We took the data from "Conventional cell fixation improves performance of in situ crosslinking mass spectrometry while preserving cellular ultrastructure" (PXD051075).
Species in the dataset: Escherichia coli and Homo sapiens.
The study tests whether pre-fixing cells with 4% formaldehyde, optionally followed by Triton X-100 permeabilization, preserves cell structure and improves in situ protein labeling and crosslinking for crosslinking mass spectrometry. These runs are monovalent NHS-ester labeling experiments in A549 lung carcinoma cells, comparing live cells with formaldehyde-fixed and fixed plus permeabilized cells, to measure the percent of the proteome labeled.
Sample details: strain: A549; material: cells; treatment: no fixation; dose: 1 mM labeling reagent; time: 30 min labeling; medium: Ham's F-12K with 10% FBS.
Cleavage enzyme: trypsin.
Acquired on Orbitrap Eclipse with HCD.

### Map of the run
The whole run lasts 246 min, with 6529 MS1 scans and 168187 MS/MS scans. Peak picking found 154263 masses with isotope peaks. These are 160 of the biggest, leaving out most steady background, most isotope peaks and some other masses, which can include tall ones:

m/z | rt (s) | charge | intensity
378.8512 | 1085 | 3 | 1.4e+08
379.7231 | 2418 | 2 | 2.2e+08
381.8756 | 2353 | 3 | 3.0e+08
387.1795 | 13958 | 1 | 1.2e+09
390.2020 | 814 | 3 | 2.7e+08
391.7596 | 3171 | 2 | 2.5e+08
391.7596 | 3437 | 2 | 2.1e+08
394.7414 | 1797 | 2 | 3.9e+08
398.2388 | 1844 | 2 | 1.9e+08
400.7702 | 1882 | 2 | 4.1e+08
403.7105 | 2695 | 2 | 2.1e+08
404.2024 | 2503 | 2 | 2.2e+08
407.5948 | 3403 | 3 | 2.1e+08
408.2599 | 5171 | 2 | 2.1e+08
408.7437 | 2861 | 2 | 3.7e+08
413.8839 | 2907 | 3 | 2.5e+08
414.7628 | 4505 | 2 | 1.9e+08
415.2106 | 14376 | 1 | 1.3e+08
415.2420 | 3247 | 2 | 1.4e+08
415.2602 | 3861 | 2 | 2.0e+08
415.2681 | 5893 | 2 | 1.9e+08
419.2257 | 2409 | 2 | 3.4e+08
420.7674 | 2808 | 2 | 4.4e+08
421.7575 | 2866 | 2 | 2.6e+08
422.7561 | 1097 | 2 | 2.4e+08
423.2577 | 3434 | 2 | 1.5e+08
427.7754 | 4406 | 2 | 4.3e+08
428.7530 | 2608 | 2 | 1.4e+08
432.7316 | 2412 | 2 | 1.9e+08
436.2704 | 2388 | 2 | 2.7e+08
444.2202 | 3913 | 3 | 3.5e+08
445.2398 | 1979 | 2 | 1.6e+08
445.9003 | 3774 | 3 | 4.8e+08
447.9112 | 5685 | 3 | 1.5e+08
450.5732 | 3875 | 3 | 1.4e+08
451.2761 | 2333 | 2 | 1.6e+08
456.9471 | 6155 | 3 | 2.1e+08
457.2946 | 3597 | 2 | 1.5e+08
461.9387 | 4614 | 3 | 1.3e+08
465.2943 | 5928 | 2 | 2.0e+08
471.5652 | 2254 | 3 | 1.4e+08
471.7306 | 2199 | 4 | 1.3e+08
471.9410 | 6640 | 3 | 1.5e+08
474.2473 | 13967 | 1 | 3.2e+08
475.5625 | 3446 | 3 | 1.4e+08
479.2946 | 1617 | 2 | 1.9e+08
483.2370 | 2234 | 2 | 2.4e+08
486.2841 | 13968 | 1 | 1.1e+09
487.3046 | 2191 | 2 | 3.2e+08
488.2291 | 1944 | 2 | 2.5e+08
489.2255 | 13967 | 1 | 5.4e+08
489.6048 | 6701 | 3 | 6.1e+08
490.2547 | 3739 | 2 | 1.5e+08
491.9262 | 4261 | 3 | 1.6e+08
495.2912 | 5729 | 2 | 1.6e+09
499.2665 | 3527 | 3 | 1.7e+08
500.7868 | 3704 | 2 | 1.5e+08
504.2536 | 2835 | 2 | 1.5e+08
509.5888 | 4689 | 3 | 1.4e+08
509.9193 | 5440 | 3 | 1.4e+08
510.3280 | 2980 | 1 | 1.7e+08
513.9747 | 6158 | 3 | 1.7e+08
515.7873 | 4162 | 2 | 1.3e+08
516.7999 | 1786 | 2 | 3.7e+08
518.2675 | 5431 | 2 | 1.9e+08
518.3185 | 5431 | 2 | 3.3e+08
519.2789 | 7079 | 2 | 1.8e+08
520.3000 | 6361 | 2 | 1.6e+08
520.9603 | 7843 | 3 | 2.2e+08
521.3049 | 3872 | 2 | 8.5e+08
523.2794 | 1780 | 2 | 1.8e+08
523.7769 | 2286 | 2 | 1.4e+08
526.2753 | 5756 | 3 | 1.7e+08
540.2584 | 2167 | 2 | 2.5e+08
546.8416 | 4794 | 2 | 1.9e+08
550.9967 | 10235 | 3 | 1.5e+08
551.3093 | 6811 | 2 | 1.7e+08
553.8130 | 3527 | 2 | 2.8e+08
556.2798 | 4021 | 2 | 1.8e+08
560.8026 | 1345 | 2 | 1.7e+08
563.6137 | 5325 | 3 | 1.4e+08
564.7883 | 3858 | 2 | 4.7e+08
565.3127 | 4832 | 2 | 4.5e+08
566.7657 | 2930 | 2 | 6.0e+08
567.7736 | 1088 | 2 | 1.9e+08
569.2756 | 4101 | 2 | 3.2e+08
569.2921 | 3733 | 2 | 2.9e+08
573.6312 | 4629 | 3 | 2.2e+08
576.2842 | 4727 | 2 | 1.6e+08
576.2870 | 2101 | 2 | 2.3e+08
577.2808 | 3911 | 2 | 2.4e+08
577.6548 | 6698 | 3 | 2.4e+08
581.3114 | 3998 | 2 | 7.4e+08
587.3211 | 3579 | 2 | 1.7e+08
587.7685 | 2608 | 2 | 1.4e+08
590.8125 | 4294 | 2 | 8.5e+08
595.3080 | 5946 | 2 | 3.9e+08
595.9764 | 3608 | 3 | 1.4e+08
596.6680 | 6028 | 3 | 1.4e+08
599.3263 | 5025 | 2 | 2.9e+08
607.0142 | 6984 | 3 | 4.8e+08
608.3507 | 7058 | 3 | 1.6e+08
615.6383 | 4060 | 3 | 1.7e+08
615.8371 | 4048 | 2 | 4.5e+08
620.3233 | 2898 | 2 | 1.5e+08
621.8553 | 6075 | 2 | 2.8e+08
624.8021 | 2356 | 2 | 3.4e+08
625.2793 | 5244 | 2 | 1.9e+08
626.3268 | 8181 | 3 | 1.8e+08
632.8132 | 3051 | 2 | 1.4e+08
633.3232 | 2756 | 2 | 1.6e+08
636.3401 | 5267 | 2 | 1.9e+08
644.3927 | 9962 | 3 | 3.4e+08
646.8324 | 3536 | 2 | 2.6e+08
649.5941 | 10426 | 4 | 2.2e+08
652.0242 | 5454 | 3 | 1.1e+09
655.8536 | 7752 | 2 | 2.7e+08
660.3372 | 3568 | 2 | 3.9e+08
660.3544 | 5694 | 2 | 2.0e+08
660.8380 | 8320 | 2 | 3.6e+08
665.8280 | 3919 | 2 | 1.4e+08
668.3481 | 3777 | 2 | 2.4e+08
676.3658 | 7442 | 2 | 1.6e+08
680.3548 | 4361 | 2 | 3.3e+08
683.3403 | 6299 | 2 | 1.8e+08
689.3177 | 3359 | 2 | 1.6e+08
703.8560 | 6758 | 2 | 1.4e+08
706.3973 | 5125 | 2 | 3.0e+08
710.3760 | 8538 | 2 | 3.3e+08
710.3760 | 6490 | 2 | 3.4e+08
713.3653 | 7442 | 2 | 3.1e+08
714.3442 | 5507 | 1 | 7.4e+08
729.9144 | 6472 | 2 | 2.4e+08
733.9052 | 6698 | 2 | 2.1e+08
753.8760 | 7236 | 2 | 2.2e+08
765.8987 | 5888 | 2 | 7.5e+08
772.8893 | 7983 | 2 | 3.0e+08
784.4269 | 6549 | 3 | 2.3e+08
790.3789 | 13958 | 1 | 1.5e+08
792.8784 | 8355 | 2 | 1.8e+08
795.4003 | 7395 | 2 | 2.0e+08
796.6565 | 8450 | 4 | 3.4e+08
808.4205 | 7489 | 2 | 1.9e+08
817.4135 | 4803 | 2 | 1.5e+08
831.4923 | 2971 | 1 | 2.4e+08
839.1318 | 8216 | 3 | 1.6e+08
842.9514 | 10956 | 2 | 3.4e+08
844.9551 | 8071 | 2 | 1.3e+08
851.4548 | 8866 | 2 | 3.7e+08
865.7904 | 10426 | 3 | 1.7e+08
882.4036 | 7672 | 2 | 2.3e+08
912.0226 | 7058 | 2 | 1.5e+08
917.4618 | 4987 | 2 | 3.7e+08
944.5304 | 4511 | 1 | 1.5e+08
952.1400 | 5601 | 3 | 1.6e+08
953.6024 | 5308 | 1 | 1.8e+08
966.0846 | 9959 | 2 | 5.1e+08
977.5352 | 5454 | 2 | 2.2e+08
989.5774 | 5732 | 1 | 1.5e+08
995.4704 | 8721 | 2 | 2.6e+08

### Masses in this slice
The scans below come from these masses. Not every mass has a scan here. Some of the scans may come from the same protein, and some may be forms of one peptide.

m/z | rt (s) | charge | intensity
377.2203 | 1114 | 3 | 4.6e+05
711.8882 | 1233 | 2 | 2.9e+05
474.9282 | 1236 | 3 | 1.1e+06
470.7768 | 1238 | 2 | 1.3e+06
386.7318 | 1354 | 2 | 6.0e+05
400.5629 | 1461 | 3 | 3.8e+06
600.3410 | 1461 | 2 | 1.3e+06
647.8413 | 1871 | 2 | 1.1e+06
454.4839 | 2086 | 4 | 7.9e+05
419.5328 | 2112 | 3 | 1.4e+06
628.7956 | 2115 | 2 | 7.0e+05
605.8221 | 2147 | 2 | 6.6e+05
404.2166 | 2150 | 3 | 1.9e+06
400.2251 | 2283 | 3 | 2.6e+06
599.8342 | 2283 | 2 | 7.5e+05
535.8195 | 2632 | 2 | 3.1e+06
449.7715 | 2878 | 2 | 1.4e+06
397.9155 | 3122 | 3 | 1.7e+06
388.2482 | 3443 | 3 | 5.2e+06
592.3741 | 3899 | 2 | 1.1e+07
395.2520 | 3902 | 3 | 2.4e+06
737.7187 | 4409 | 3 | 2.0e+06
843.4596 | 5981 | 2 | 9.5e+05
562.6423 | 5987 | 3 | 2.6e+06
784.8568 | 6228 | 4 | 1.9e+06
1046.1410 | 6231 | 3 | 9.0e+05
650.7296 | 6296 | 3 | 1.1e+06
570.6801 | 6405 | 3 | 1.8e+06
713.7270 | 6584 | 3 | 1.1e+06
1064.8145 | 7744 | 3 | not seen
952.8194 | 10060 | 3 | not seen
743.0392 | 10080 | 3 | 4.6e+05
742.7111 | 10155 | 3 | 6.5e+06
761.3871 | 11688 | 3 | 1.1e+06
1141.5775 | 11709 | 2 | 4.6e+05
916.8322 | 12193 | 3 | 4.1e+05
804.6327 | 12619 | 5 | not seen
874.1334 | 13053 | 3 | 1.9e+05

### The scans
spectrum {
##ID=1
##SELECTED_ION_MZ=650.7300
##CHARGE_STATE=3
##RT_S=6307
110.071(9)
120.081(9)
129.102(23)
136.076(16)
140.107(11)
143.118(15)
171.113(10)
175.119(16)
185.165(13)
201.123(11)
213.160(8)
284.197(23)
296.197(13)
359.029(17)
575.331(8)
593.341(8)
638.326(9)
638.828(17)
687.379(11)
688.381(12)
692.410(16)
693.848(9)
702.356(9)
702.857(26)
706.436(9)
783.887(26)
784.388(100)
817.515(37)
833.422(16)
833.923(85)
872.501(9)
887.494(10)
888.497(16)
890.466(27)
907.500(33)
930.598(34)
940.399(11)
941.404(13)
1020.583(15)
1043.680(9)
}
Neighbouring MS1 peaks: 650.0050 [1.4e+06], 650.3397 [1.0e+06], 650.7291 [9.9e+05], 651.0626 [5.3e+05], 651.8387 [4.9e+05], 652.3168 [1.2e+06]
Fragment annotation:
y7 817.52
y8 930.60
y9 1043.68
b5 593.34
b6 692.41
b8 907.50
b9 1020.58
y1-H2O 129.10
b5-H2O 575.33
b8-NH3 890.47
Imm-H 110.07
Call: HGIK[+56.0262]TVSQIISLQTLKK
Match confidence: outside chance, 35%
Also possible: none
From: Ribosomal L1 domain-containing protein 1 (RSL1D1, O76021), if the peptide is right

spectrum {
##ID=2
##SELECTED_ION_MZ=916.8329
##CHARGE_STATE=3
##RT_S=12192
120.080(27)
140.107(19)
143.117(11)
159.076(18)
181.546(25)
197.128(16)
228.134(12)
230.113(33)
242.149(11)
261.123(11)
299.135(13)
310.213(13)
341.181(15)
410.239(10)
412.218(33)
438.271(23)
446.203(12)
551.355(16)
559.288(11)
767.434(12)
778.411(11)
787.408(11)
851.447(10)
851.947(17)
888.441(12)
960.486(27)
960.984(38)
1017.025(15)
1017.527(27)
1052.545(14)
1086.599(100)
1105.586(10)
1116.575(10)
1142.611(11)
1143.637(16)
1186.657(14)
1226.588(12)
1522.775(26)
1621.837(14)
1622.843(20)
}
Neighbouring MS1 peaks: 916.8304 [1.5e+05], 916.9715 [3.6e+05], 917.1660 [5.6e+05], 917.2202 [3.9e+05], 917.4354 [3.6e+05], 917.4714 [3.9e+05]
Fragment annotation:
y7 888.44
y12 1522.78
y13 1621.84
y18^2 1086.60
y20^2 1186.66
b2 159.08
b3 230.11
b5-H2O 446.20
b6-H2O 559.29
IPV internal 310.21
PVIQ internal 438.27
PVIQI internal 551.36
Imm-F 120.08
y13 iso1 1622.84
Call: TGAFSIPVIQIVYETLKDQQEGK[+56.0262]K
Match confidence: outside chance, 35%
Also possible: none
From: ATP-dependent RNA helicase DDX1 (DDX1, Q92499), if the peptide is right

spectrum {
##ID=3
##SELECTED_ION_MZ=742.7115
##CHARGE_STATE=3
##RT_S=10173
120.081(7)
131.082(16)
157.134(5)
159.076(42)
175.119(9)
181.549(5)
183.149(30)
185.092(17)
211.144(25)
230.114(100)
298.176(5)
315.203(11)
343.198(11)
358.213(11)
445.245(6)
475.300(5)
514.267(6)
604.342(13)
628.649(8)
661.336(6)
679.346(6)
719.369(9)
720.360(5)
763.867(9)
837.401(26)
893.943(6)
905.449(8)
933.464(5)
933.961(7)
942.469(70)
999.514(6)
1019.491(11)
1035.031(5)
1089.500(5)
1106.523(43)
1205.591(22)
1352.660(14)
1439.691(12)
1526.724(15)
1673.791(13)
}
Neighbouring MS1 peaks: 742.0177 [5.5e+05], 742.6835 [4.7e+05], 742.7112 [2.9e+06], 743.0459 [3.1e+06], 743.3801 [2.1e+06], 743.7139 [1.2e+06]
Fragment annotation:
y1 175.12
y4 475.30
y5 604.34
y6 719.37
y7 905.45
y8 1019.49
y9 1106.52
y10 1205.59
y11 1352.66
y12 1439.69
y13 1526.72
y13^2 763.87
y14 1673.79
y14^2 837.40
y15^2 893.94
y16^2 942.47
b2 159.08
b3 230.11
b4 343.20
y9-NH3 1089.50
y16-H2O^2 933.46
y16-NH3^2 933.96
a2 131.08
a4 315.20
LP-CO internal 183.15
LP internal 211.14
PIF internal 358.21
PIFS internal 445.25
PIFSSF internal 679.35
Imm-F 120.08
Call: SAALPIFSSFVSNWDEATKR
Match confidence: secure, 99%
Also possible: none
From: Ribosomal L1 domain-containing protein 1 (RSL1D1, O76021)

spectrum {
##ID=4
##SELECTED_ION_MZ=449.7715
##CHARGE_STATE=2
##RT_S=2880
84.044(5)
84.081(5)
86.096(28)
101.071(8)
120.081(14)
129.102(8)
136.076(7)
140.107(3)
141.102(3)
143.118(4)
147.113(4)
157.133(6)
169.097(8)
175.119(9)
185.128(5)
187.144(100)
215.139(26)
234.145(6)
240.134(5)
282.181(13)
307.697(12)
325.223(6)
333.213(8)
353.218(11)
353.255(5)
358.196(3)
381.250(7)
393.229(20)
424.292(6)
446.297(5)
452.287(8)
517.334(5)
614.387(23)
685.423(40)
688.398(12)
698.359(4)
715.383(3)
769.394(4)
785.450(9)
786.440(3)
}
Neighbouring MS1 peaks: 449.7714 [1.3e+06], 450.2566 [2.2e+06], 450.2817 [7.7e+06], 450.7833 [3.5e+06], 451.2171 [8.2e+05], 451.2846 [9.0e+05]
Fragment annotation:
y1 175.12
y6 688.40
y7 785.45
y7^2 393.23
Imm-L/I 86.10
Call: LPVSDVLR
Match confidence: outside chance, 35%
Also possible: IPSK[+56.0262]ELR (outside chance, 20%)
More than one sequence is compatible with the scan.

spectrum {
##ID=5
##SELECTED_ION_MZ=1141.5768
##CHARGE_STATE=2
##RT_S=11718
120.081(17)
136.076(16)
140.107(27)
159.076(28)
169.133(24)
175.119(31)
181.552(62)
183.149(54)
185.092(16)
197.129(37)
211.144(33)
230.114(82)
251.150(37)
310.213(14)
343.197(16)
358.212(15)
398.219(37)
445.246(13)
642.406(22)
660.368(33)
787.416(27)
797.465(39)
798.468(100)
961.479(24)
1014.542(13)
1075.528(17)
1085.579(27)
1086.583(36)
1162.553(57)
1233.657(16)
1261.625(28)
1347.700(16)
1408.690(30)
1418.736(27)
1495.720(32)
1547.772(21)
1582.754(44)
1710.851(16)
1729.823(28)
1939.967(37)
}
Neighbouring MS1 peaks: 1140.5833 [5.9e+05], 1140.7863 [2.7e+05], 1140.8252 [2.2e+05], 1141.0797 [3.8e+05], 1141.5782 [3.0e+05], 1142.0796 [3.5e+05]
Against scan 3, the neutral mass is about 56.03 Da heavier. The peaks in common include scan 3's b2, b3, b4 and y1. Moved by the same mass: scan 3's y5 to 660.37, y7 to 961.48, y8 to 1075.53, y9 to 1162.55, y10 to 1261.63.
Fragment annotation:
y1 175.12
y5 660.37
y7 961.48
y8 1075.53
y9 1162.55
y10 1261.63
y11 1408.69
y12 1495.72
y13 1582.75
y14 1729.82
y16 1939.97
b2 159.08
b3 230.11
b4 343.20
LP-CO internal 183.15
LP internal 211.14
PIF internal 358.21
PIFS internal 445.25
Imm-F 120.08
Call: SAALPIFSSFVSNWDEATK[+56.0262]R
Match confidence: favoured, 80%
Also possible: none
From: Ribosomal L1 domain-containing protein 1 (RSL1D1, O76021), if the peptide is right

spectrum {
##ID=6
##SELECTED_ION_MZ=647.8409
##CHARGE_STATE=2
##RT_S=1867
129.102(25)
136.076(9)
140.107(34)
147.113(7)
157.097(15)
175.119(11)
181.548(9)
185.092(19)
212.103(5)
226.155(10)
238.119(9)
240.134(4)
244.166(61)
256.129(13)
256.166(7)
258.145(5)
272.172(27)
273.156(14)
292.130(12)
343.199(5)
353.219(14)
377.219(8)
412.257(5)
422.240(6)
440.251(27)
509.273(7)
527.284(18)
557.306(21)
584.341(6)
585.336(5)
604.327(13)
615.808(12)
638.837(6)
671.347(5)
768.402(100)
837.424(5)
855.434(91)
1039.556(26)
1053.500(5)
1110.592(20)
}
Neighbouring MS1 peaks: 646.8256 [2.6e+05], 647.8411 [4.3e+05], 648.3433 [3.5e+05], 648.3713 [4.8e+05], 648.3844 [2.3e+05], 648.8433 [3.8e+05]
Fragment annotation:
y1 175.12
y2 272.17
y5 557.31
y6 671.35
y7 768.40
y8 855.43
y9 1039.56
y10 1110.59
y11^2 604.33
b2 185.09
b3 256.13
b4 440.25
b5 527.28
y8-H2O 837.42
b3-H2O 238.12
b4-H2O 422.24
b5-H2O 509.27
a2 157.10
a4 412.26
p-H2O^2 638.84
PN internal 212.10
AK[+56.0262] internal 256.17
AK[+56.0262]S internal 343.20
PAK[+56.0262] internal 353.22
Call: SPAK[+56.0262]SPNPSTPR
Match confidence: probable, 90%
Also possible: none
From: Ribosomal L1 domain-containing protein 1 (RSL1D1, O76021)

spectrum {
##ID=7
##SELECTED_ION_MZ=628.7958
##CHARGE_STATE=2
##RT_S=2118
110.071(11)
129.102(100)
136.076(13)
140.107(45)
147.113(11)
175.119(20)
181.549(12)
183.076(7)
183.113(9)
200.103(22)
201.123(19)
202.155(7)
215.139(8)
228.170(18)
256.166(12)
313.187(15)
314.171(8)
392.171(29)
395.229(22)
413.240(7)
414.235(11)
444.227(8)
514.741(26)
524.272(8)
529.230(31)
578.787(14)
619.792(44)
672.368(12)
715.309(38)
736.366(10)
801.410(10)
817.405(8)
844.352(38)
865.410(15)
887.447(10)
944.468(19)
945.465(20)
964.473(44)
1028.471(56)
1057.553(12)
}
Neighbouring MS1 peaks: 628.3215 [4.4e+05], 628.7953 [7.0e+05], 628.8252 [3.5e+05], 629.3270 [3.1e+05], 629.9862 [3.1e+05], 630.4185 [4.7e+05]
Fragment annotation:
y1 175.12
y3 392.17
y4 529.23
y5 715.31
y6 844.35
y7 1028.47
y7^2 514.74
b3 413.24
b3-H2O 395.23
b4-H2O 524.27
a2 201.12
p-H2O^2 619.79
K[+56.0262]E internal 314.17
Imm-H 110.07
Call: EVK[+56.0262]EWHGC[+57.0215]R
Match confidence: probable, 90%
Also possible: none
From: ATP-dependent RNA helicase DDX1 (DDX1, Q92499)

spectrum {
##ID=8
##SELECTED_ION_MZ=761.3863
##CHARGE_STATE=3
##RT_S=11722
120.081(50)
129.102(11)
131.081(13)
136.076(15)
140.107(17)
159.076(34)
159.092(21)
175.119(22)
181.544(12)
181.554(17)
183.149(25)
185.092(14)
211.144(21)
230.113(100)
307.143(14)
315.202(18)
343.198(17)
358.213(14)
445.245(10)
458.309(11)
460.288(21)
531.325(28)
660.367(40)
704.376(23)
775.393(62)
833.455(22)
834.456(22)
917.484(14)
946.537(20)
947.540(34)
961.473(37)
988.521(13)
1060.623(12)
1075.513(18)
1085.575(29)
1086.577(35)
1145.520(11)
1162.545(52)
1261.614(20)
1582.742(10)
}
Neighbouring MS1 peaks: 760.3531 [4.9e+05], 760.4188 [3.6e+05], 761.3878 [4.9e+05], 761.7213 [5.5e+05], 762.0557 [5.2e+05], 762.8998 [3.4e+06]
Compared with scan 3, this peptide measures about 56.02 Da heavier. The peaks in common include that scan's b2, b3, b4 and y1. Moved by the same mass: scan 3's y4 to 531.33, y5 to 660.37, y6 to 775.39, y7 to 961.47, y8 to 1075.51.
Fragment annotation:
y1 175.12
y3 460.29
y4 531.33
y5 660.37
y6 775.39
y7 961.47
y8 1075.51
y9 1162.55
y10 1261.61
y13 1582.74
b2 159.08
b3 230.11
b4 343.20
y9-NH3 1145.52
a2 131.08
a4 315.20
LP-CO internal 183.15
LP internal 211.14
PIF internal 358.21
PIFS internal 445.25
Imm-F 120.08
Imm-W 159.09
Call: SAALPIFSSFVSNWDEATK[+56.0262]R
Match confidence: probable, 90%
Also possible: none
From: Ribosomal L1 domain-containing protein 1 (RSL1D1, O76021)

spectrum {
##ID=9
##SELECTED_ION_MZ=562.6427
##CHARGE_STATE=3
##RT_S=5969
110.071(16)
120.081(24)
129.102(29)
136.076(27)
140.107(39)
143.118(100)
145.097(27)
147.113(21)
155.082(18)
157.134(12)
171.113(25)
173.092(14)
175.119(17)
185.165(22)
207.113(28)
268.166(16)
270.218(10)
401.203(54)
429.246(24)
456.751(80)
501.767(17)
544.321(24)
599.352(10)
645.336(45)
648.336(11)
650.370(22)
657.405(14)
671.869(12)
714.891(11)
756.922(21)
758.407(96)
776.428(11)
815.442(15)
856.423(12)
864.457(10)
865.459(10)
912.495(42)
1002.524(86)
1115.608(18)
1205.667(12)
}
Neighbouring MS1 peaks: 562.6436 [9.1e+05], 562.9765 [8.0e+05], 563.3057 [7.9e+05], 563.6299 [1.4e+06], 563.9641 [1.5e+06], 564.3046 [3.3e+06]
Fragment annotation:
y1 147.11
y5 648.34
y6 776.43
y8 1002.52
y8^2 501.77
y9 1115.61
y10^2 650.37
y11^2 714.89
y12^2 758.41
b2 171.11
y1-H2O 129.10
a2 143.12
SEK[+56.0262] internal 401.20
Call: GLSEK[+56.0262]LPEKWESVK
Match confidence: probable, 90%
Also possible: none
From: Ribosomal L1 domain-containing protein 1 (RSL1D1, O76021)

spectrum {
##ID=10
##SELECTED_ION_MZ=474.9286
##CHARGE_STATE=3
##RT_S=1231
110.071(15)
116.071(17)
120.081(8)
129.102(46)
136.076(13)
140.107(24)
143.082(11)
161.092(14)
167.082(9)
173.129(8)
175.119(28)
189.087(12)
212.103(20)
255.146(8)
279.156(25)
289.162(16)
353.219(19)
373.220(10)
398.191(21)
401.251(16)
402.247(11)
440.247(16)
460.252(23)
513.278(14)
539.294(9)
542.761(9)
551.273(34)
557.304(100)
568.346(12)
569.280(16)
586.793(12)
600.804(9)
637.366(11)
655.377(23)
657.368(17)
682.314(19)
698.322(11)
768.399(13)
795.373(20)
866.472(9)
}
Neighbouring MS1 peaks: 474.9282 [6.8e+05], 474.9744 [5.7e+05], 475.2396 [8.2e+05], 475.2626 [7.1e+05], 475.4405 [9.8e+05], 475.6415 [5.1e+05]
Compared with scan 6, the neutral mass is about 128.10 Da heavier. Recurring here: that scan's y1, y5 and y7. Moved by the same mass: that scan's b4 to 568.35 (b5 here), b5 to 655.38 (b6 here).
Fragment annotation:
y1 175.12
y3 373.22
y4 460.25
y5 557.30
y5^2 279.16
y7 768.40
b5 568.35
b6 655.38
b8 866.47
y2-NH3 255.15
y5-H2O 539.29
b6-H2O 637.37
PAK[+56.0262] internal 353.22
Call: KSPAK[+56.0262]SPNPSTPR
Match confidence: probable, 90%
Also possible: none
From: Ribosomal L1 domain-containing protein 1 (RSL1D1, O76021)

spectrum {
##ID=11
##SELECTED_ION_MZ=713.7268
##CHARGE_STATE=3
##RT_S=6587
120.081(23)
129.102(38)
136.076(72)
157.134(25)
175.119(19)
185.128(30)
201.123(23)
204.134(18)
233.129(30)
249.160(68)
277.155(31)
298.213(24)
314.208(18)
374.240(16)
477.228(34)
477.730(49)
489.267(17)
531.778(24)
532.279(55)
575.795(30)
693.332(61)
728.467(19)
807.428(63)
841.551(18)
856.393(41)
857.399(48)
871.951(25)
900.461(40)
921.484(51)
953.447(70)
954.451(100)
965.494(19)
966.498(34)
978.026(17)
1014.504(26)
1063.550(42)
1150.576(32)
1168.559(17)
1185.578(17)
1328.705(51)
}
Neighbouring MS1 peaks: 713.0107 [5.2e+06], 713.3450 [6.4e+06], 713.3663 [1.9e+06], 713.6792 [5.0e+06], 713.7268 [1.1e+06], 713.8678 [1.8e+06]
Fragment annotation:
y3 374.24
y4 489.27
y14^2 807.43
y15^2 871.95
y16^2 921.48
y17^2 978.03
b2 185.13
b3 298.21
y1-H2O 129.10
y9-NH3 1014.50
a2 157.13
Call: ALIVEPSRELAEQTLN[+0.9840]NIK
Match confidence: probable, 85%
Also possible: none
From: ATP-dependent RNA helicase DDX1 (DDX1, Q92499)

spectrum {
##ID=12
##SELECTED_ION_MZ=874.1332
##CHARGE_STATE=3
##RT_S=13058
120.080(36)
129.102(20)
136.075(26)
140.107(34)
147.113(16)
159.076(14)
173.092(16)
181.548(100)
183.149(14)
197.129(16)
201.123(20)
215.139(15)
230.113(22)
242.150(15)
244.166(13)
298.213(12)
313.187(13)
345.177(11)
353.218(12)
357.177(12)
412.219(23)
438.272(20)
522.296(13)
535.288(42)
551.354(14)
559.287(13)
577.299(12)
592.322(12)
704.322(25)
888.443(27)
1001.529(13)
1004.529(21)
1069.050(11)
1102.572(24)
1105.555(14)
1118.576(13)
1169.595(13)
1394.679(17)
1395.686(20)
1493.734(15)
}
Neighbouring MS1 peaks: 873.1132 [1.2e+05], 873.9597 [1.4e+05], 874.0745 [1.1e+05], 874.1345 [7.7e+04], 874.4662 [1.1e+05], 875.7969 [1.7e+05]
Fragment annotation:
y1 147.11
y6 704.32
y7 888.44
y8 1001.53
y9 1102.57
y11 1394.68
y12 1493.73
b2 159.08
b3 230.11
b6 577.30
y1-H2O 129.10
b6-H2O 559.29
PVIQ internal 438.27
PVIQI internal 551.35
Imm-F 120.08
Imm-Y 136.08
y11 iso1 1395.69
Call: TGAFSIPVIQIVYETLK[+56.0262]DQQEGK
Match confidence: uncertain, 40%
Also possible: none
From: ATP-dependent RNA helicase DDX1 (DDX1, Q92499), if the peptide is right

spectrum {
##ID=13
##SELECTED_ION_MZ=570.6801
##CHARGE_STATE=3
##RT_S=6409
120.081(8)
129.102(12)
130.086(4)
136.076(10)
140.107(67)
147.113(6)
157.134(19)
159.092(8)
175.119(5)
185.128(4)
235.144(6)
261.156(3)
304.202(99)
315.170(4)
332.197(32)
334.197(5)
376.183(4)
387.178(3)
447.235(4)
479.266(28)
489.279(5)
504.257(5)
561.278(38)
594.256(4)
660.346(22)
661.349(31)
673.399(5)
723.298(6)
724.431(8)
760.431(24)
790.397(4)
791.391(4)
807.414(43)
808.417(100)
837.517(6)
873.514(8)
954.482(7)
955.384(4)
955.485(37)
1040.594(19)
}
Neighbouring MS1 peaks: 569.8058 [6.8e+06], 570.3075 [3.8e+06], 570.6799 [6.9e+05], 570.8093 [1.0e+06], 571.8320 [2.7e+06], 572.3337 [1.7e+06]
Fragment annotation:
y1 175.12
y4 489.28
y5 673.40
y6 760.43
y7 873.51
b7 724.43
b8 837.52
Call: KVPVSVNLLSK[+56.0262]NLSR
Match confidence: uncertain, 40%
Also possible: none
From: Ribosomal L1 domain-containing protein 1 (RSL1D1, O76021), if the peptide is right

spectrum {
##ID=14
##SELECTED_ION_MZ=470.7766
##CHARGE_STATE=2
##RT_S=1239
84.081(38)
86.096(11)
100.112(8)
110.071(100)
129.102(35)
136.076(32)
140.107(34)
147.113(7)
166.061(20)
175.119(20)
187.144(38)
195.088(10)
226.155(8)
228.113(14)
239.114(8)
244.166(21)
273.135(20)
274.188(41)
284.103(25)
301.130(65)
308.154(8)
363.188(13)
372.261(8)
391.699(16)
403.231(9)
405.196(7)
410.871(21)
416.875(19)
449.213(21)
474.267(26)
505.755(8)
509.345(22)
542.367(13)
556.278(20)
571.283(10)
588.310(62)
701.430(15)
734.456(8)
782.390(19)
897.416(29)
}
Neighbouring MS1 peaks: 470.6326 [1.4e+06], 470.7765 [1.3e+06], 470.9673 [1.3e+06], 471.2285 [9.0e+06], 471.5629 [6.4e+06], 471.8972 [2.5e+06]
Fragment annotation:
b2 226.16
b4 509.35
b6 734.46
Imm-K-NH3 84.08
Call: KPK[+56.0262]VPQST
Match confidence: uncertain, 40%
Also possible: none
From: Ribosomal L1 domain-containing protein 1 (RSL1D1, O76021), if the peptide is right

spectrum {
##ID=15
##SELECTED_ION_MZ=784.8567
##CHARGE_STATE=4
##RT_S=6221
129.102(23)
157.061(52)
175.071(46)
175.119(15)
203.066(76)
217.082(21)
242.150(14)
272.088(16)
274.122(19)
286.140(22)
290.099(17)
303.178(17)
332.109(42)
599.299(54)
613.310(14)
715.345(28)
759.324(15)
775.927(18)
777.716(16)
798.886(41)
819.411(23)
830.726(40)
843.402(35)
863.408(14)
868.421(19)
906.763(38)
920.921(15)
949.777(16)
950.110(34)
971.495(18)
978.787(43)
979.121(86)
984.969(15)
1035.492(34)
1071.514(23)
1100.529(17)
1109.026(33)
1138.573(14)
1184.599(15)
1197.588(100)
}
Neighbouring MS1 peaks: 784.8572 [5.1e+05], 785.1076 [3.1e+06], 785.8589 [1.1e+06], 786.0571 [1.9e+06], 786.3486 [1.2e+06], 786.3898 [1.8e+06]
Fragment annotation:
y1 175.12
y4 613.31
y6 843.40
y7 971.50
y8 1100.53
y9 1197.59
y9^2 599.30
y13^2 798.89
y14^2 863.41
y15^2 920.92
y16^2 984.97
y17^2 1035.49
y18^2 1109.03
y20^3 830.73
y21^3 868.42
y22^3 906.76
y23^3 949.78
y24^3 978.79
b2 203.07
b3 290.10
b3-H2O 272.09
a2 175.07
SE internal 217.08
IC[+57.0215] internal 274.12
STP internal 286.14
DSE internal 332.11
y23^3 iso1 950.11
y24^3 iso1 979.12
Call: SDSEDIC[+57.0215]LFTKDEPNSTPEKTEQFYR
Match confidence: secure, 99%
Also possible: none
From: Ribosomal L1 domain-containing protein 1 (RSL1D1, O76021)

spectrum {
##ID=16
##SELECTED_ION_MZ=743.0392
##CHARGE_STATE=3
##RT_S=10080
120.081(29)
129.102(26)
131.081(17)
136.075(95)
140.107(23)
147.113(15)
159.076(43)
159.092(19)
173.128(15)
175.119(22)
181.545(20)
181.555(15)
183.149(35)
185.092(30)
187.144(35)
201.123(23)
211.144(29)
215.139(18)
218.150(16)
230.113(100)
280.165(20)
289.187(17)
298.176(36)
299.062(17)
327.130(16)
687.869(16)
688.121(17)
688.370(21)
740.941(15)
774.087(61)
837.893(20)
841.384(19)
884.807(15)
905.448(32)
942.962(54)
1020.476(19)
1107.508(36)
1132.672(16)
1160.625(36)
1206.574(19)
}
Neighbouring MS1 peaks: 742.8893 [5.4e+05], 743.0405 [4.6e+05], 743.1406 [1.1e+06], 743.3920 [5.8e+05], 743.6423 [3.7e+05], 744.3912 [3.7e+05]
Compared with scan 3, the neutral mass is about 0.98 Da heavier. Shared peaks include scan 3's b2, b3, y1 and y7. Moved by the same mass, divided by the ion's charge: scan 3's y8 to 1020.48, y9 to 1107.51, y10 to 1206.57, y14^2 to 837.89, y16^2 to 942.96.
Fragment annotation:
y1 175.12
y7 905.45
y8 1020.48
y9 1107.51
y10 1206.57
y14^2 837.89
y16^2 942.96
b2 159.08
b3 230.11
a2 131.08
Imm-F 120.08
Imm-W 159.09
Call: SAALPIFSSFVSN[+0.9840]WDEATKR
Match confidence: probable, 90%
Also possible: none
From: Ribosomal L1 domain-containing protein 1 (RSL1D1, O76021)

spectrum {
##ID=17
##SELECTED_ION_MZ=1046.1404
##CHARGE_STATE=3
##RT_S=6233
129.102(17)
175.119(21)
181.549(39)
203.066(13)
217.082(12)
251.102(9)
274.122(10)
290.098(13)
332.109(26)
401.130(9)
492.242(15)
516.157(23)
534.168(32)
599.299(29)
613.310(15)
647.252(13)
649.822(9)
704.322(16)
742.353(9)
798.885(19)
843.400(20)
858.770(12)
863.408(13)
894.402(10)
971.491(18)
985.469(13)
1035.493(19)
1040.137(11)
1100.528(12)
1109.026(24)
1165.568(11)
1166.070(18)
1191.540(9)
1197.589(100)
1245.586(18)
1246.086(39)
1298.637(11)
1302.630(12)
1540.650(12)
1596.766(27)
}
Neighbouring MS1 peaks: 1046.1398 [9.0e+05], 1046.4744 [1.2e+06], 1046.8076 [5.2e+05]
The same neutral mass as scan 15, at another charge and at about the same time. The peaks in common include scan 15's y7, y8, y9, y9^2, y13^2, y14^2, y17^2 and y18^2.
Fragment annotation:
y1 175.12
y4 613.31
y5 742.35
y6 843.40
y7 971.49
y8 1100.53
y9 1197.59
y9^2 599.30
y10 1298.64
y10^2 649.82
y13 1596.77
y13^2 798.89
y14^2 863.41
y17^2 1035.49
y18^2 1109.03
y19^2 1165.57
y20^2 1245.59
b2 203.07
b3 290.10
b5 534.17
b6 647.25
b13 1540.65
b4-H2O 401.13
b5-H2O 516.16
p-H2O^3 1040.14
SE internal 217.08
IC[+57.0215] internal 274.12
DSE internal 332.11
FTKD internal 492.24
y19^2 iso1 1166.07
y20^2 iso1 1246.09
Call: SDSEDIC[+57.0215]LFTKDEPNSTPEKTEQFYR
Match confidence: secure, 99%
Also possible: none
From: Ribosomal L1 domain-containing protein 1 (RSL1D1, O76021)

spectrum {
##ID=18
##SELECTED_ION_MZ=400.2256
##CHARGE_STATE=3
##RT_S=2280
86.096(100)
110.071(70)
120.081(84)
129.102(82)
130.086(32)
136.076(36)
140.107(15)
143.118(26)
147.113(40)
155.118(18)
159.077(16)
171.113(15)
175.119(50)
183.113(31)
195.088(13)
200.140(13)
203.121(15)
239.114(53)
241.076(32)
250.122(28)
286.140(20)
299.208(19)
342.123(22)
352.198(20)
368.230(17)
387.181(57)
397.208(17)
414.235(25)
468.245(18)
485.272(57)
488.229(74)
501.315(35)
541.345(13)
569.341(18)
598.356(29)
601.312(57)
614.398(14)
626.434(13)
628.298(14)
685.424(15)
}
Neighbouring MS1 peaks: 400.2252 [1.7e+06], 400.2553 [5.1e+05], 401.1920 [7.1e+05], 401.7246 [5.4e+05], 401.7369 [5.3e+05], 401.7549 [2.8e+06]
Fragment annotation:
y1 147.11
y2 250.12
y3 387.18
y4 488.23
y5 601.31
b2 200.14
b3 299.21
b4 414.24
b5 485.27
b6 598.36
y1-H2O 129.10
y1-NH3 130.09
b2-NH3 183.11
b4-NH3 397.21
b5-NH3 468.25
AV-CO internal 143.12
AV internal 171.11
TH internal 239.11
HC internal 241.08
AVD internal 286.14
THC internal 342.12
LTH internal 352.20
Imm-L/I 86.10
Imm-H 110.07
Call: KAVDALLTHCK
Match confidence: secure, 99%
Also possible: none
From: Ribosomal L1 domain-containing protein 1 (RSL1D1, O76021)

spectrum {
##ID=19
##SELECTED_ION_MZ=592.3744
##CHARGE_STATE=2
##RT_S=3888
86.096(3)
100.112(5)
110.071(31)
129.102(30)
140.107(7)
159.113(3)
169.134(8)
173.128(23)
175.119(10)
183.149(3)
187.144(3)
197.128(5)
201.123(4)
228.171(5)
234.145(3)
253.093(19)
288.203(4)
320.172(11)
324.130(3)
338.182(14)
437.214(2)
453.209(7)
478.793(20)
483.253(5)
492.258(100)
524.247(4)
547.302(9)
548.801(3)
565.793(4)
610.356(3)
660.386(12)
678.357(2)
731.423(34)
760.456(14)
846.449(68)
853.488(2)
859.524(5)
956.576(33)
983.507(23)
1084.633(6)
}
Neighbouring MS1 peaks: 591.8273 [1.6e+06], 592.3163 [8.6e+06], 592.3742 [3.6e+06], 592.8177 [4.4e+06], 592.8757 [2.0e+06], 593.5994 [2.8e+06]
Fragment annotation:
y2 234.15
y7 760.46
y8 859.52
y9 956.58
y9^2 478.79
b2 228.17
y1-H2O 129.10
Imm-L/I 86.10
Call: KVPVSVNLLSK
Match confidence: probable, 90%
Also possible: none
From: Ribosomal L1 domain-containing protein 1 (RSL1D1, O76021)

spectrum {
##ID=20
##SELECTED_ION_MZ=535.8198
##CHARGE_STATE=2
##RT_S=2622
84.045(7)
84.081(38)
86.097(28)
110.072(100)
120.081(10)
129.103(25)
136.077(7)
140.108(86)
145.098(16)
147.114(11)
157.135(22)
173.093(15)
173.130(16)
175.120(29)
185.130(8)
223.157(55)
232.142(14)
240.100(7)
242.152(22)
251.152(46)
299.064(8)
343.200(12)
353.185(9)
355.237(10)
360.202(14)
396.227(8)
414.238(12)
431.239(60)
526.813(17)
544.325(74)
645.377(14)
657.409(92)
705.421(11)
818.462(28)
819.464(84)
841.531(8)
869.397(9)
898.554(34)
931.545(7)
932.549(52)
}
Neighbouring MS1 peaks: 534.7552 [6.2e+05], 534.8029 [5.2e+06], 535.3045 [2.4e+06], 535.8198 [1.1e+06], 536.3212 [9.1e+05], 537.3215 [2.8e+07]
Fragment annotation:
y1 175.12
y2 232.14
y3 360.20
y4 431.24
y5 544.33
y6 657.41
y7 841.53
y8 898.55
b2 173.09
b4 414.24
b4-H2O 396.23
a2 145.10
p-H2O^2 526.81
TGK[+56.0262] internal 343.20
GK[+56.0262]L internal 355.24
Imm-Q-NH3 84.05
Imm-L/I 86.10
Call: ATGK[+56.0262]LIAQGR
Match confidence: probable, 90%
Also possible: none
From: Acyl-coenzyme A thioesterase 13 (ACOT13, Q9NPJ3)

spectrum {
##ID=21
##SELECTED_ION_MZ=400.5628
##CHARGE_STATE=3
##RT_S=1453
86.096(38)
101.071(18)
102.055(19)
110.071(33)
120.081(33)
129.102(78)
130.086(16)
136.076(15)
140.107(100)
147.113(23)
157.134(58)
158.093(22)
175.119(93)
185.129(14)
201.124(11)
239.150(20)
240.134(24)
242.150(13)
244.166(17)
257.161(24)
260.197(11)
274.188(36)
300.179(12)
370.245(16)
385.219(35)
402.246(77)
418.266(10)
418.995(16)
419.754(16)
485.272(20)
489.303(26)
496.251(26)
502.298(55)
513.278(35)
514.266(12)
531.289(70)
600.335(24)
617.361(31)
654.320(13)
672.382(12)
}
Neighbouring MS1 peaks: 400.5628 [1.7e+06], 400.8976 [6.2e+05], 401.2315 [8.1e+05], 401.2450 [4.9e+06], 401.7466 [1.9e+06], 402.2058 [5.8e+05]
Fragment annotation:
y1 175.12
y2 274.19
y3 402.25
y4 531.29
b2 257.16
b3 370.25
b4 485.27
y1-NH3 158.09
y3-NH3 385.22
y4-H2O 513.28
y4-NH3 514.27
b2-H2O 239.15
b2-NH3 240.13
b2-H2O^2 120.08
QL internal 242.15
Imm-L/I 86.10
Imm-Q 101.07
Imm-E 102.06
Call: KQLDK[+56.0262]EQVR
Match confidence: probable, 90%
Also possible: none
From: Ribosomal L1 domain-containing protein 1 (RSL1D1, O76021)

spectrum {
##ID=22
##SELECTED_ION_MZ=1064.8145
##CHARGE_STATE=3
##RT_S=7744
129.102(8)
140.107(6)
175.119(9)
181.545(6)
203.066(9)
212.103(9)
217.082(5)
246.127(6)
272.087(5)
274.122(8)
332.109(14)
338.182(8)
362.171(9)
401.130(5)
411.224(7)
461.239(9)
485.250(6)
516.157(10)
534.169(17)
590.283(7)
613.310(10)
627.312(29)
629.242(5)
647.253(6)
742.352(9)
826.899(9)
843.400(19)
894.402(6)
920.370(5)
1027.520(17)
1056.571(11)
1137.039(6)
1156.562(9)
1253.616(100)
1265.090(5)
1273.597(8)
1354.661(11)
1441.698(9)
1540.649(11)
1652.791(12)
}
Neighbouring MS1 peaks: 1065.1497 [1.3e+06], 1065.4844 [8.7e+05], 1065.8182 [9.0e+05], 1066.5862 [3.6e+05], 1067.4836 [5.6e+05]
Relative to scan 17, the neutral mass is about 56.02 Da heavier. Recurring here: that scan's b2, b5, b6, b13, y1, y4, y5 and y6. Shifted by that mass, divided by the ion's charge: that scan's y7 to 1027.52, y8 to 1156.56, y9 to 1253.62, y9^2 to 627.31, y10 to 1354.66.
Fragment annotation:
y1 175.12
y2 338.18
y3 485.25
y4 613.31
y5 742.35
y6 843.40
y7 1027.52
y8 1156.56
y9 1253.62
y9^2 627.31
y10 1354.66
y11 1441.70
y13 1652.79
y13^2 826.90
y18^2 1137.04
y20^2 1273.60
b2 203.07
b5 534.17
b6 647.25
b8 920.37
b13 1540.65
y20-NH3^2 1265.09
b3-H2O 272.09
b4-H2O 401.13
b5-H2O 516.16
b6-H2O 629.24
PN internal 212.10
SE internal 217.08
IC[+57.0215]-CO internal 246.13
IC[+57.0215] internal 274.12
DSE internal 332.11
PEK[+56.0262] internal 411.22
Call: SDSEDIC[+57.0215]LFTKDEPNSTPEK[+56.0262]TEQFYR
Match confidence: probable, 90%
Also possible: none
From: Ribosomal L1 domain-containing protein 1 (RSL1D1, O76021)

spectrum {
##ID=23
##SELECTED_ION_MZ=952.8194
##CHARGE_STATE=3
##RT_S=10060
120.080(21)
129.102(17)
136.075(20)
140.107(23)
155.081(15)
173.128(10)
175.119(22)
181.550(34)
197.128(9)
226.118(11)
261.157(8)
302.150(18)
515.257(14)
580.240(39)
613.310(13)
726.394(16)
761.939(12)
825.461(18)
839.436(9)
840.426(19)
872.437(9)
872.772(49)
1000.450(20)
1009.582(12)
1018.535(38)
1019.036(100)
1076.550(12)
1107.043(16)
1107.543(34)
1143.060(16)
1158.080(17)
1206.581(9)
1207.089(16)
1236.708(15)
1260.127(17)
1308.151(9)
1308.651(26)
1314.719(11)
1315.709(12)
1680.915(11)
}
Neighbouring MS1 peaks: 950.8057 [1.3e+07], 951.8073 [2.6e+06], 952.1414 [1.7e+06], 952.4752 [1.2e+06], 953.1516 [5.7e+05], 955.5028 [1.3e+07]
Fragment annotation:
y1 175.12
y4 613.31
y5 726.39
y6 825.46
y7 1009.58
y9 1236.71
y16^2 1018.54
y21^2 1308.15
y21^3 872.44
PGF internal 302.15
PGFYD internal 580.24
Imm-F 120.08
Imm-Y 136.08
y21^2 iso1 1308.65
Call: AGLPGFYDPC[+57.0215]VGEEKNLK[+56.0262]VLYQFR
Match confidence: uncertain, 40%
Also possible: none
From: DnaJ homolog subfamily C member 11 (DNAJC11, Q9NVH1), if the peptide is right

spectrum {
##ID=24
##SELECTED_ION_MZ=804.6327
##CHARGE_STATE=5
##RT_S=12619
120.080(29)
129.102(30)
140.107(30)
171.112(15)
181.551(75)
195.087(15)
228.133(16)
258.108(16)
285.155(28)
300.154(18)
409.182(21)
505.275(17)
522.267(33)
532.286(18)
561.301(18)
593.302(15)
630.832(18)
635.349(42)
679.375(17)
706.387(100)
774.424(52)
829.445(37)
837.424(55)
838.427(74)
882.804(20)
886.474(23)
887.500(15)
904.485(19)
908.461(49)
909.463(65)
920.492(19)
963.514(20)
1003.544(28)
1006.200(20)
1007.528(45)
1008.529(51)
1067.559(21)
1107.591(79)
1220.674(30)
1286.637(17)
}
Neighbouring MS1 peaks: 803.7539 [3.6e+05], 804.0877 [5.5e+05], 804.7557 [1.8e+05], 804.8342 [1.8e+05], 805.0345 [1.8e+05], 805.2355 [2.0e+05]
Fragment annotation:
y6 774.42
y7 887.50
y9 1107.59
y10 1220.67
y11^2 679.38
y18^2 1067.56
y23^3 882.80
y24^3 920.49
y25^3 963.51
y26^3 1006.20
b2 195.09
b4 409.18
b5 522.27
b6 635.35
b7 706.39
b9 904.49
b12^2 630.83
b9-H2O 886.47
LG internal 171.11
VQ internal 228.13
QE internal 258.11
Imm-F 120.08
Call: GHVDILAPTVQELAALEKEAQTSFLHLGYLPNQLFR
Match confidence: probable, 90%
Also possible: none
From: ATP-dependent RNA helicase DDX1 (DDX1, Q92499)

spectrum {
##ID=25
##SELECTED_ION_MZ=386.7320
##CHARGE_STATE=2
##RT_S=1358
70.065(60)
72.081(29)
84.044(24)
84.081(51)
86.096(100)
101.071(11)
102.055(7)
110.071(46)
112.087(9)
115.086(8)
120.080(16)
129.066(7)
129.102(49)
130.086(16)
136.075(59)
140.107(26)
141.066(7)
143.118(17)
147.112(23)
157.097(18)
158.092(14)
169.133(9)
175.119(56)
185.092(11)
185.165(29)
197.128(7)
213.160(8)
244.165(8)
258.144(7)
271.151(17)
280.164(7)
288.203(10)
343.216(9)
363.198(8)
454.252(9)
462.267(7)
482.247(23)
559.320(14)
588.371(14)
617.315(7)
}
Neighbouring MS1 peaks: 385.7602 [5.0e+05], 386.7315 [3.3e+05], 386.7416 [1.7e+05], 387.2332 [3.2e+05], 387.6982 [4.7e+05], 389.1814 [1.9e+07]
Fragment annotation:
y1 147.11
y5 588.37
y6^2 343.22
b2 185.09
y1-H2O 129.10
y1-NH3 130.09
a2 157.10
SLG internal 258.14
Imm-P 70.07
Imm-K-NH3 84.08
Imm-L/I 86.10
Call: SPSLGK[+56.0262]K
Match confidence: uncertain, 40%
Also possible: none
From: Ribosomal L1 domain-containing protein 1 (RSL1D1, O76021), if the peptide is right

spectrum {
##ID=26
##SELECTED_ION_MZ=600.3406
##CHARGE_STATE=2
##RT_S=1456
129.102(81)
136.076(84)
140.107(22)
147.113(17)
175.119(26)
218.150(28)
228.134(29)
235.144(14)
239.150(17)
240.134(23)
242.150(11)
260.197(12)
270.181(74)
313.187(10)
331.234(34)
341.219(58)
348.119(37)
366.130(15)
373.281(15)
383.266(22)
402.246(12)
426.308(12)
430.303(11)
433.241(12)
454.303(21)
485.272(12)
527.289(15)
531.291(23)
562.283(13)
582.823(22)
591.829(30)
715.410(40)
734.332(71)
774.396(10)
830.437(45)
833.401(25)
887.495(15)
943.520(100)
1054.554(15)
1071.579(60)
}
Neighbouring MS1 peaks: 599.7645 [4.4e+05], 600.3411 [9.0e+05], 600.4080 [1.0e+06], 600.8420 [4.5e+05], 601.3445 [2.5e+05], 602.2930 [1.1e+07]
The same neutral mass as scan 21, in a different charge state and at about the same time. Recurring here: that scan's b4, y1, y3 and y4.
Fragment annotation:
y1 175.12
y3 402.25
y4 531.29
y5 715.41
y6 830.44
y7 943.52
y8 1071.58
b4 485.27
y8-NH3 1054.55
y8-H2O^2 527.29
b2-H2O 239.15
b2-NH3 240.13
p-NH3^2 591.83
Call: KQLDK[+56.0262]EQVR
Match confidence: probable, 90%
Also possible: none
From: Ribosomal L1 domain-containing protein 1 (RSL1D1, O76021)

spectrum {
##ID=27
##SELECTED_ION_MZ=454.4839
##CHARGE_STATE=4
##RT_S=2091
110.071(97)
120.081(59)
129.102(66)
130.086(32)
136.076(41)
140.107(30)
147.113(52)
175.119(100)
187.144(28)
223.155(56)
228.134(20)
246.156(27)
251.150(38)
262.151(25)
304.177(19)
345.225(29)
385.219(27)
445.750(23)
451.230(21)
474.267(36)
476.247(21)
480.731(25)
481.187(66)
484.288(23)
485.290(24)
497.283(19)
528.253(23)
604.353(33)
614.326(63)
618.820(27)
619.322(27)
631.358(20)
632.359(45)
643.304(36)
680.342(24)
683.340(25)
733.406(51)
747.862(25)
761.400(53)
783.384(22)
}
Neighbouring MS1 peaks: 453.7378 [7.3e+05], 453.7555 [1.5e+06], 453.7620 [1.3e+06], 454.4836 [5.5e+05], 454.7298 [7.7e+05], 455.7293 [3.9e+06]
Fragment annotation:
y1 147.11
y7^2 480.73
b4 528.25
y1-H2O 129.10
y1-NH3 130.09
Imm-H 110.07
Imm-F 120.08
Call: RNEQLTLHDERFEK
Match confidence: uncertain, 60%
Also possible: none
From: Protein LTV1 homolog (LTV1, Q96GA3), if the peptide is right

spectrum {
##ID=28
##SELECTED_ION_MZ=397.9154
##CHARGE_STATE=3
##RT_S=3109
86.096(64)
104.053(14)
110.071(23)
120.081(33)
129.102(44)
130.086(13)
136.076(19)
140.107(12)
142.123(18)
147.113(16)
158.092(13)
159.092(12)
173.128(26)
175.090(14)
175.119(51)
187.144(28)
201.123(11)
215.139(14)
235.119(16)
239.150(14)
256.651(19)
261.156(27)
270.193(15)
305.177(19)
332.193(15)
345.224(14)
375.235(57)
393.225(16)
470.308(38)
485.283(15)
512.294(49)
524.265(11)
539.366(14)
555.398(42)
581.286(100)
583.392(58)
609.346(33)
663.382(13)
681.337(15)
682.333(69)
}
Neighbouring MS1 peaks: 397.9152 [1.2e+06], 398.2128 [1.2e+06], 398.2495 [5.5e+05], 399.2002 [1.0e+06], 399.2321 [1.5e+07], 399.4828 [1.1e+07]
Fragment annotation:
y1 175.12
y3 375.24
y4 512.29
y4^2 256.65
y5 609.35
y5^2 305.18
b4 470.31
b5 583.39
y1-NH3 158.09
y2-H2O 270.19
b2-NH3 239.15
b2-NH3^2 120.08
a5 555.40
SI-CO internal 173.13
LT-CO internal 187.14
SI internal 201.12
LT internal 215.14
PH internal 235.12
Imm-L/I 86.10
Imm-H 110.07
Call: VRLTLPHSIR
Match confidence: secure, 99%
Also possible: none
From: Ribosomal L1 domain-containing protein 1 (RSL1D1, O76021)

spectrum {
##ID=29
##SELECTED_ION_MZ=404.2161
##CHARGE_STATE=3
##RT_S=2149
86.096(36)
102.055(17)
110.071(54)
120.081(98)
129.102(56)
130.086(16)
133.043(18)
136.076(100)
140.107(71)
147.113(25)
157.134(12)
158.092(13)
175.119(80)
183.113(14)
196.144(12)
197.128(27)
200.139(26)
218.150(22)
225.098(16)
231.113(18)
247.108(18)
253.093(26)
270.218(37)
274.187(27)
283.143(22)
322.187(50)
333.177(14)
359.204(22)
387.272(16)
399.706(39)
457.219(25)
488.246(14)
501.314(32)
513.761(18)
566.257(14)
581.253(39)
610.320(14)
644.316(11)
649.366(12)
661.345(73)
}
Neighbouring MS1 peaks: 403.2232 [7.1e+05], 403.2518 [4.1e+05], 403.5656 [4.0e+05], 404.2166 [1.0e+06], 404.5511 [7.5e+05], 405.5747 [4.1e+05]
Fragment annotation:
y1 175.12
y2 322.19
y6^2 399.71
b5 661.35
y1-NH3 158.09
b5-NH3 644.32
Imm-E 102.06
Imm-F 120.08
Call: QRQFTEVFR
Match confidence: probable, 95%
Also possible: none
From: Isoform 2 of E3 ubiquitin-protein ligase UBR3 (UBR3, Q6ZT12-2)

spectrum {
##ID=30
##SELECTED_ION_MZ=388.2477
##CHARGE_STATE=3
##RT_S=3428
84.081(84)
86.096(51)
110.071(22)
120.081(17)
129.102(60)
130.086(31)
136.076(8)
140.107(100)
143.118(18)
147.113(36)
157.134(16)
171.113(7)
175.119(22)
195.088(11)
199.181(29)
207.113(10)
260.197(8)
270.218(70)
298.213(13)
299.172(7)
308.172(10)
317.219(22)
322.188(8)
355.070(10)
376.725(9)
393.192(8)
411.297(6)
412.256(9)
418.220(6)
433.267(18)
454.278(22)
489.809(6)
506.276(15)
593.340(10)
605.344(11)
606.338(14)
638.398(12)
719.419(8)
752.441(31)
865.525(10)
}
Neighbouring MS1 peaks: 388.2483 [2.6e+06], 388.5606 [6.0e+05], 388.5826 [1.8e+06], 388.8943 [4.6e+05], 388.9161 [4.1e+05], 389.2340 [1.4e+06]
Fragment annotation:
y1 147.11
y2 260.20
y3 317.22
y4 454.28
y5 638.40
y6 752.44
y6^2 376.73
y7 865.53
y7^2 433.27
y8^2 489.81
b2 298.21
b3 411.30
y1-H2O 129.10
y1-NH3 130.09
a1 157.13
a2 270.22
GI-CO internal 143.12
GI internal 171.11
HG internal 195.09
NK[+56.0262] internal 299.17
HGI internal 308.17
K[+56.0262]H internal 322.19
LNK[+56.0262] internal 412.26
Imm-K-NH3 84.08
Imm-L/I 86.10
Imm-H 110.07
Call: K[+56.0262]LLNK[+56.0262]HGIK
Match confidence: favoured, 80%
Also possible: [+56.0262]-KLLNK[+56.0262]HGIK (outside chance, 5%)
The doubt is over which residue is modified.
From: Ribosomal L1 domain-containing protein 1 (RSL1D1, O76021)

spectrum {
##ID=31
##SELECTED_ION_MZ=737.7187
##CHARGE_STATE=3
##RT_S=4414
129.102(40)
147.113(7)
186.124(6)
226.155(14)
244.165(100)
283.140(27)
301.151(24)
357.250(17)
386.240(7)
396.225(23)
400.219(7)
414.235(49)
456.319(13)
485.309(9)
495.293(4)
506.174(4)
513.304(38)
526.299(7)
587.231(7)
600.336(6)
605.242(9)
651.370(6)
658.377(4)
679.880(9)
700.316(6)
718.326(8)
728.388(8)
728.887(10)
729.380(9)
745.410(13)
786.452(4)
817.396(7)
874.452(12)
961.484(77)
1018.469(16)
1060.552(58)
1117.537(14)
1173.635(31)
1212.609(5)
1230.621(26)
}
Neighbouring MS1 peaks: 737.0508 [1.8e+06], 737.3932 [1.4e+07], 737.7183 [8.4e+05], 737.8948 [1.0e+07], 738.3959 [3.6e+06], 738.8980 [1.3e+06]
Fragment annotation:
y1 147.11
y2 244.17
y5 526.30
y7 786.45
y10^2 600.34
y1-H2O 129.10
y2-H2O 226.16
Call: SQHSGNAQVTQTK[+56.0262]FLPNAPK picked at isotope +2
Match confidence: uncertain, 40%
Also possible: none
From: ATP-dependent RNA helicase DDX1 (DDX1, Q92499), if the peptide is right

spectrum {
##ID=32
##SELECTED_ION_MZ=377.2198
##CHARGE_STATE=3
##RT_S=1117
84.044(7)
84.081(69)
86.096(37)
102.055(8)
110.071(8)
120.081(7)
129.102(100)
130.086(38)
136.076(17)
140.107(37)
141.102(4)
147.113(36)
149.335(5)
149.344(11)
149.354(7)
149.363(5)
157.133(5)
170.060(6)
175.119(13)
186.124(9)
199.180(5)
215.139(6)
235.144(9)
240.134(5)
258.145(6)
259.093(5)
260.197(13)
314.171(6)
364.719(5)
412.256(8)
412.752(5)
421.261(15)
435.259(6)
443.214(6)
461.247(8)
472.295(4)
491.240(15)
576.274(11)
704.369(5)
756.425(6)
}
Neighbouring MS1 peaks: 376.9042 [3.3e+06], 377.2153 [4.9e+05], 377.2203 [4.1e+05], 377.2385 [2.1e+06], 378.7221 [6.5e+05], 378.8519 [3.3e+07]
Fragment annotation: no assignments
Call: unknown

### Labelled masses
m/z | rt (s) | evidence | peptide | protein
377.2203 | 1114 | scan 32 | unassigned | -
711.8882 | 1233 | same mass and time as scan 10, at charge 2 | KSPAK[+56.0262]SPNPSTPR | RSL1D1
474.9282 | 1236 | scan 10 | KSPAK[+56.0262]SPNPSTPR | RSL1D1
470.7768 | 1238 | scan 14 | KPK[+56.0262]VPQST (only a guess) | RSL1D1, if the peptide is right
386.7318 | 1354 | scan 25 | SPSLGK[+56.0262]K (only a guess) | RSL1D1, if the peptide is right
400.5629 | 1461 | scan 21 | KQLDK[+56.0262]EQVR | RSL1D1
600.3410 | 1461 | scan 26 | KQLDK[+56.0262]EQVR | RSL1D1
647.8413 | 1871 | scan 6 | SPAK[+56.0262]SPNPSTPR | RSL1D1
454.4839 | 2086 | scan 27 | RNEQLTLHDERFEK (uncertain) | LTV1, if the peptide is right
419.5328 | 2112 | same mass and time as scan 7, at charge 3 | EVK[+56.0262]EWHGC[+57.0215]R | DDX1
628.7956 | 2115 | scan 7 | EVK[+56.0262]EWHGC[+57.0215]R | DDX1
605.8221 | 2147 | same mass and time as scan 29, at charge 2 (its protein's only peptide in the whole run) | QRQFTEVFR | UBR3 (rests on one peptide)
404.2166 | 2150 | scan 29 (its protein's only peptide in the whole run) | QRQFTEVFR | UBR3 (rests on one peptide)
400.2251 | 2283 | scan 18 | KAVDALLTHCK | RSL1D1
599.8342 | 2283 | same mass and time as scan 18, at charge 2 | KAVDALLTHCK | RSL1D1
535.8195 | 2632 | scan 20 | ATGK[+56.0262]LIAQGR | ACOT13
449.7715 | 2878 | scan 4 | LPVSDVLR (only a guess) | -
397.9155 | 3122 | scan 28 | VRLTLPHSIR | RSL1D1
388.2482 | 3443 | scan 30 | K[+56.0262]LLNK[+56.0262]HGIK (site uncertain) | RSL1D1
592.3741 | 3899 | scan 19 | KVPVSVNLLSK | RSL1D1
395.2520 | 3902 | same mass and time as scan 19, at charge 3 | KVPVSVNLLSK | RSL1D1
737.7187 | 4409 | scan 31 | SQHSGNAQVTQTK[+56.0262]FLPNAPK picked at isotope +2 (only a guess) | DDX1, if the peptide is right
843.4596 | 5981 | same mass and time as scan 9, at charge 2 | GLSEK[+56.0262]LPEKWESVK | RSL1D1
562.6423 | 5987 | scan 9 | GLSEK[+56.0262]LPEKWESVK | RSL1D1
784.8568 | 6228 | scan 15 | SDSEDIC[+57.0215]LFTKDEPNSTPEKTEQFYR | RSL1D1
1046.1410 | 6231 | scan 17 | SDSEDIC[+57.0215]LFTKDEPNSTPEKTEQFYR | RSL1D1
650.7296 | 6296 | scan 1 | HGIK[+56.0262]TVSQIISLQTLKK (only a guess) | RSL1D1, if the peptide is right
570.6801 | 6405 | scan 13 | KVPVSVNLLSK[+56.0262]NLSR (only a guess) | RSL1D1, if the peptide is right
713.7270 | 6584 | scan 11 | ALIVEPSRELAEQTLN[+0.9840]NIK | DDX1
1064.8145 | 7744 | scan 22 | SDSEDIC[+57.0215]LFTKDEPNSTPEK[+56.0262]TEQFYR | RSL1D1
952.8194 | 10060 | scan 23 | AGLPGFYDPC[+57.0215]VGEEKNLK[+56.0262]VLYQFR (only a guess) | DNAJC11, if the peptide is right
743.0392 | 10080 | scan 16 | SAALPIFSSFVSN[+0.9840]WDEATKR | RSL1D1
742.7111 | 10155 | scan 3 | SAALPIFSSFVSNWDEATKR | RSL1D1
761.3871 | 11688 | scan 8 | SAALPIFSSFVSNWDEATK[+56.0262]R | RSL1D1
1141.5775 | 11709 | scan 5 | SAALPIFSSFVSNWDEATK[+56.0262]R (uncertain) | RSL1D1, if the peptide is right
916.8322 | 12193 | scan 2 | TGAFSIPVIQIVYETLKDQQEGK[+56.0262]K (only a guess) | DDX1, if the peptide is right
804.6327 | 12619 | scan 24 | GHVDILAPTVQELAALEKEAQTSFLHLGYLPNQLFR | DDX1
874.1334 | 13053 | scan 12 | TGAFSIPVIQIVYETLK[+56.0262]DQQEGK (only a guess) | DDX1, if the peptide is right

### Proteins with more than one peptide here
- Scans 3, 6, 8, 9, 10, 15, 16, 17, 18, 19, 21, 22, 26, 28 and 30: 10 peptides of Ribosomal L1 domain-containing protein 1 (RSL1D1, O76021). These scans cover residues 29-48, 80-124, 178-188, 236-249, 258-277 and 391-403 of its 490 residues. Scans 1, 5, 13, 14 and 25 may belong here too.
- Scans 7, 11 and 24: 3 peptides of ATP-dependent RNA helicase DDX1 (DDX1, Q92499). These scans cover residues 115-123, 289-307 and 703-738 of its 740 residues. Scans 2, 12 and 31 may belong here too.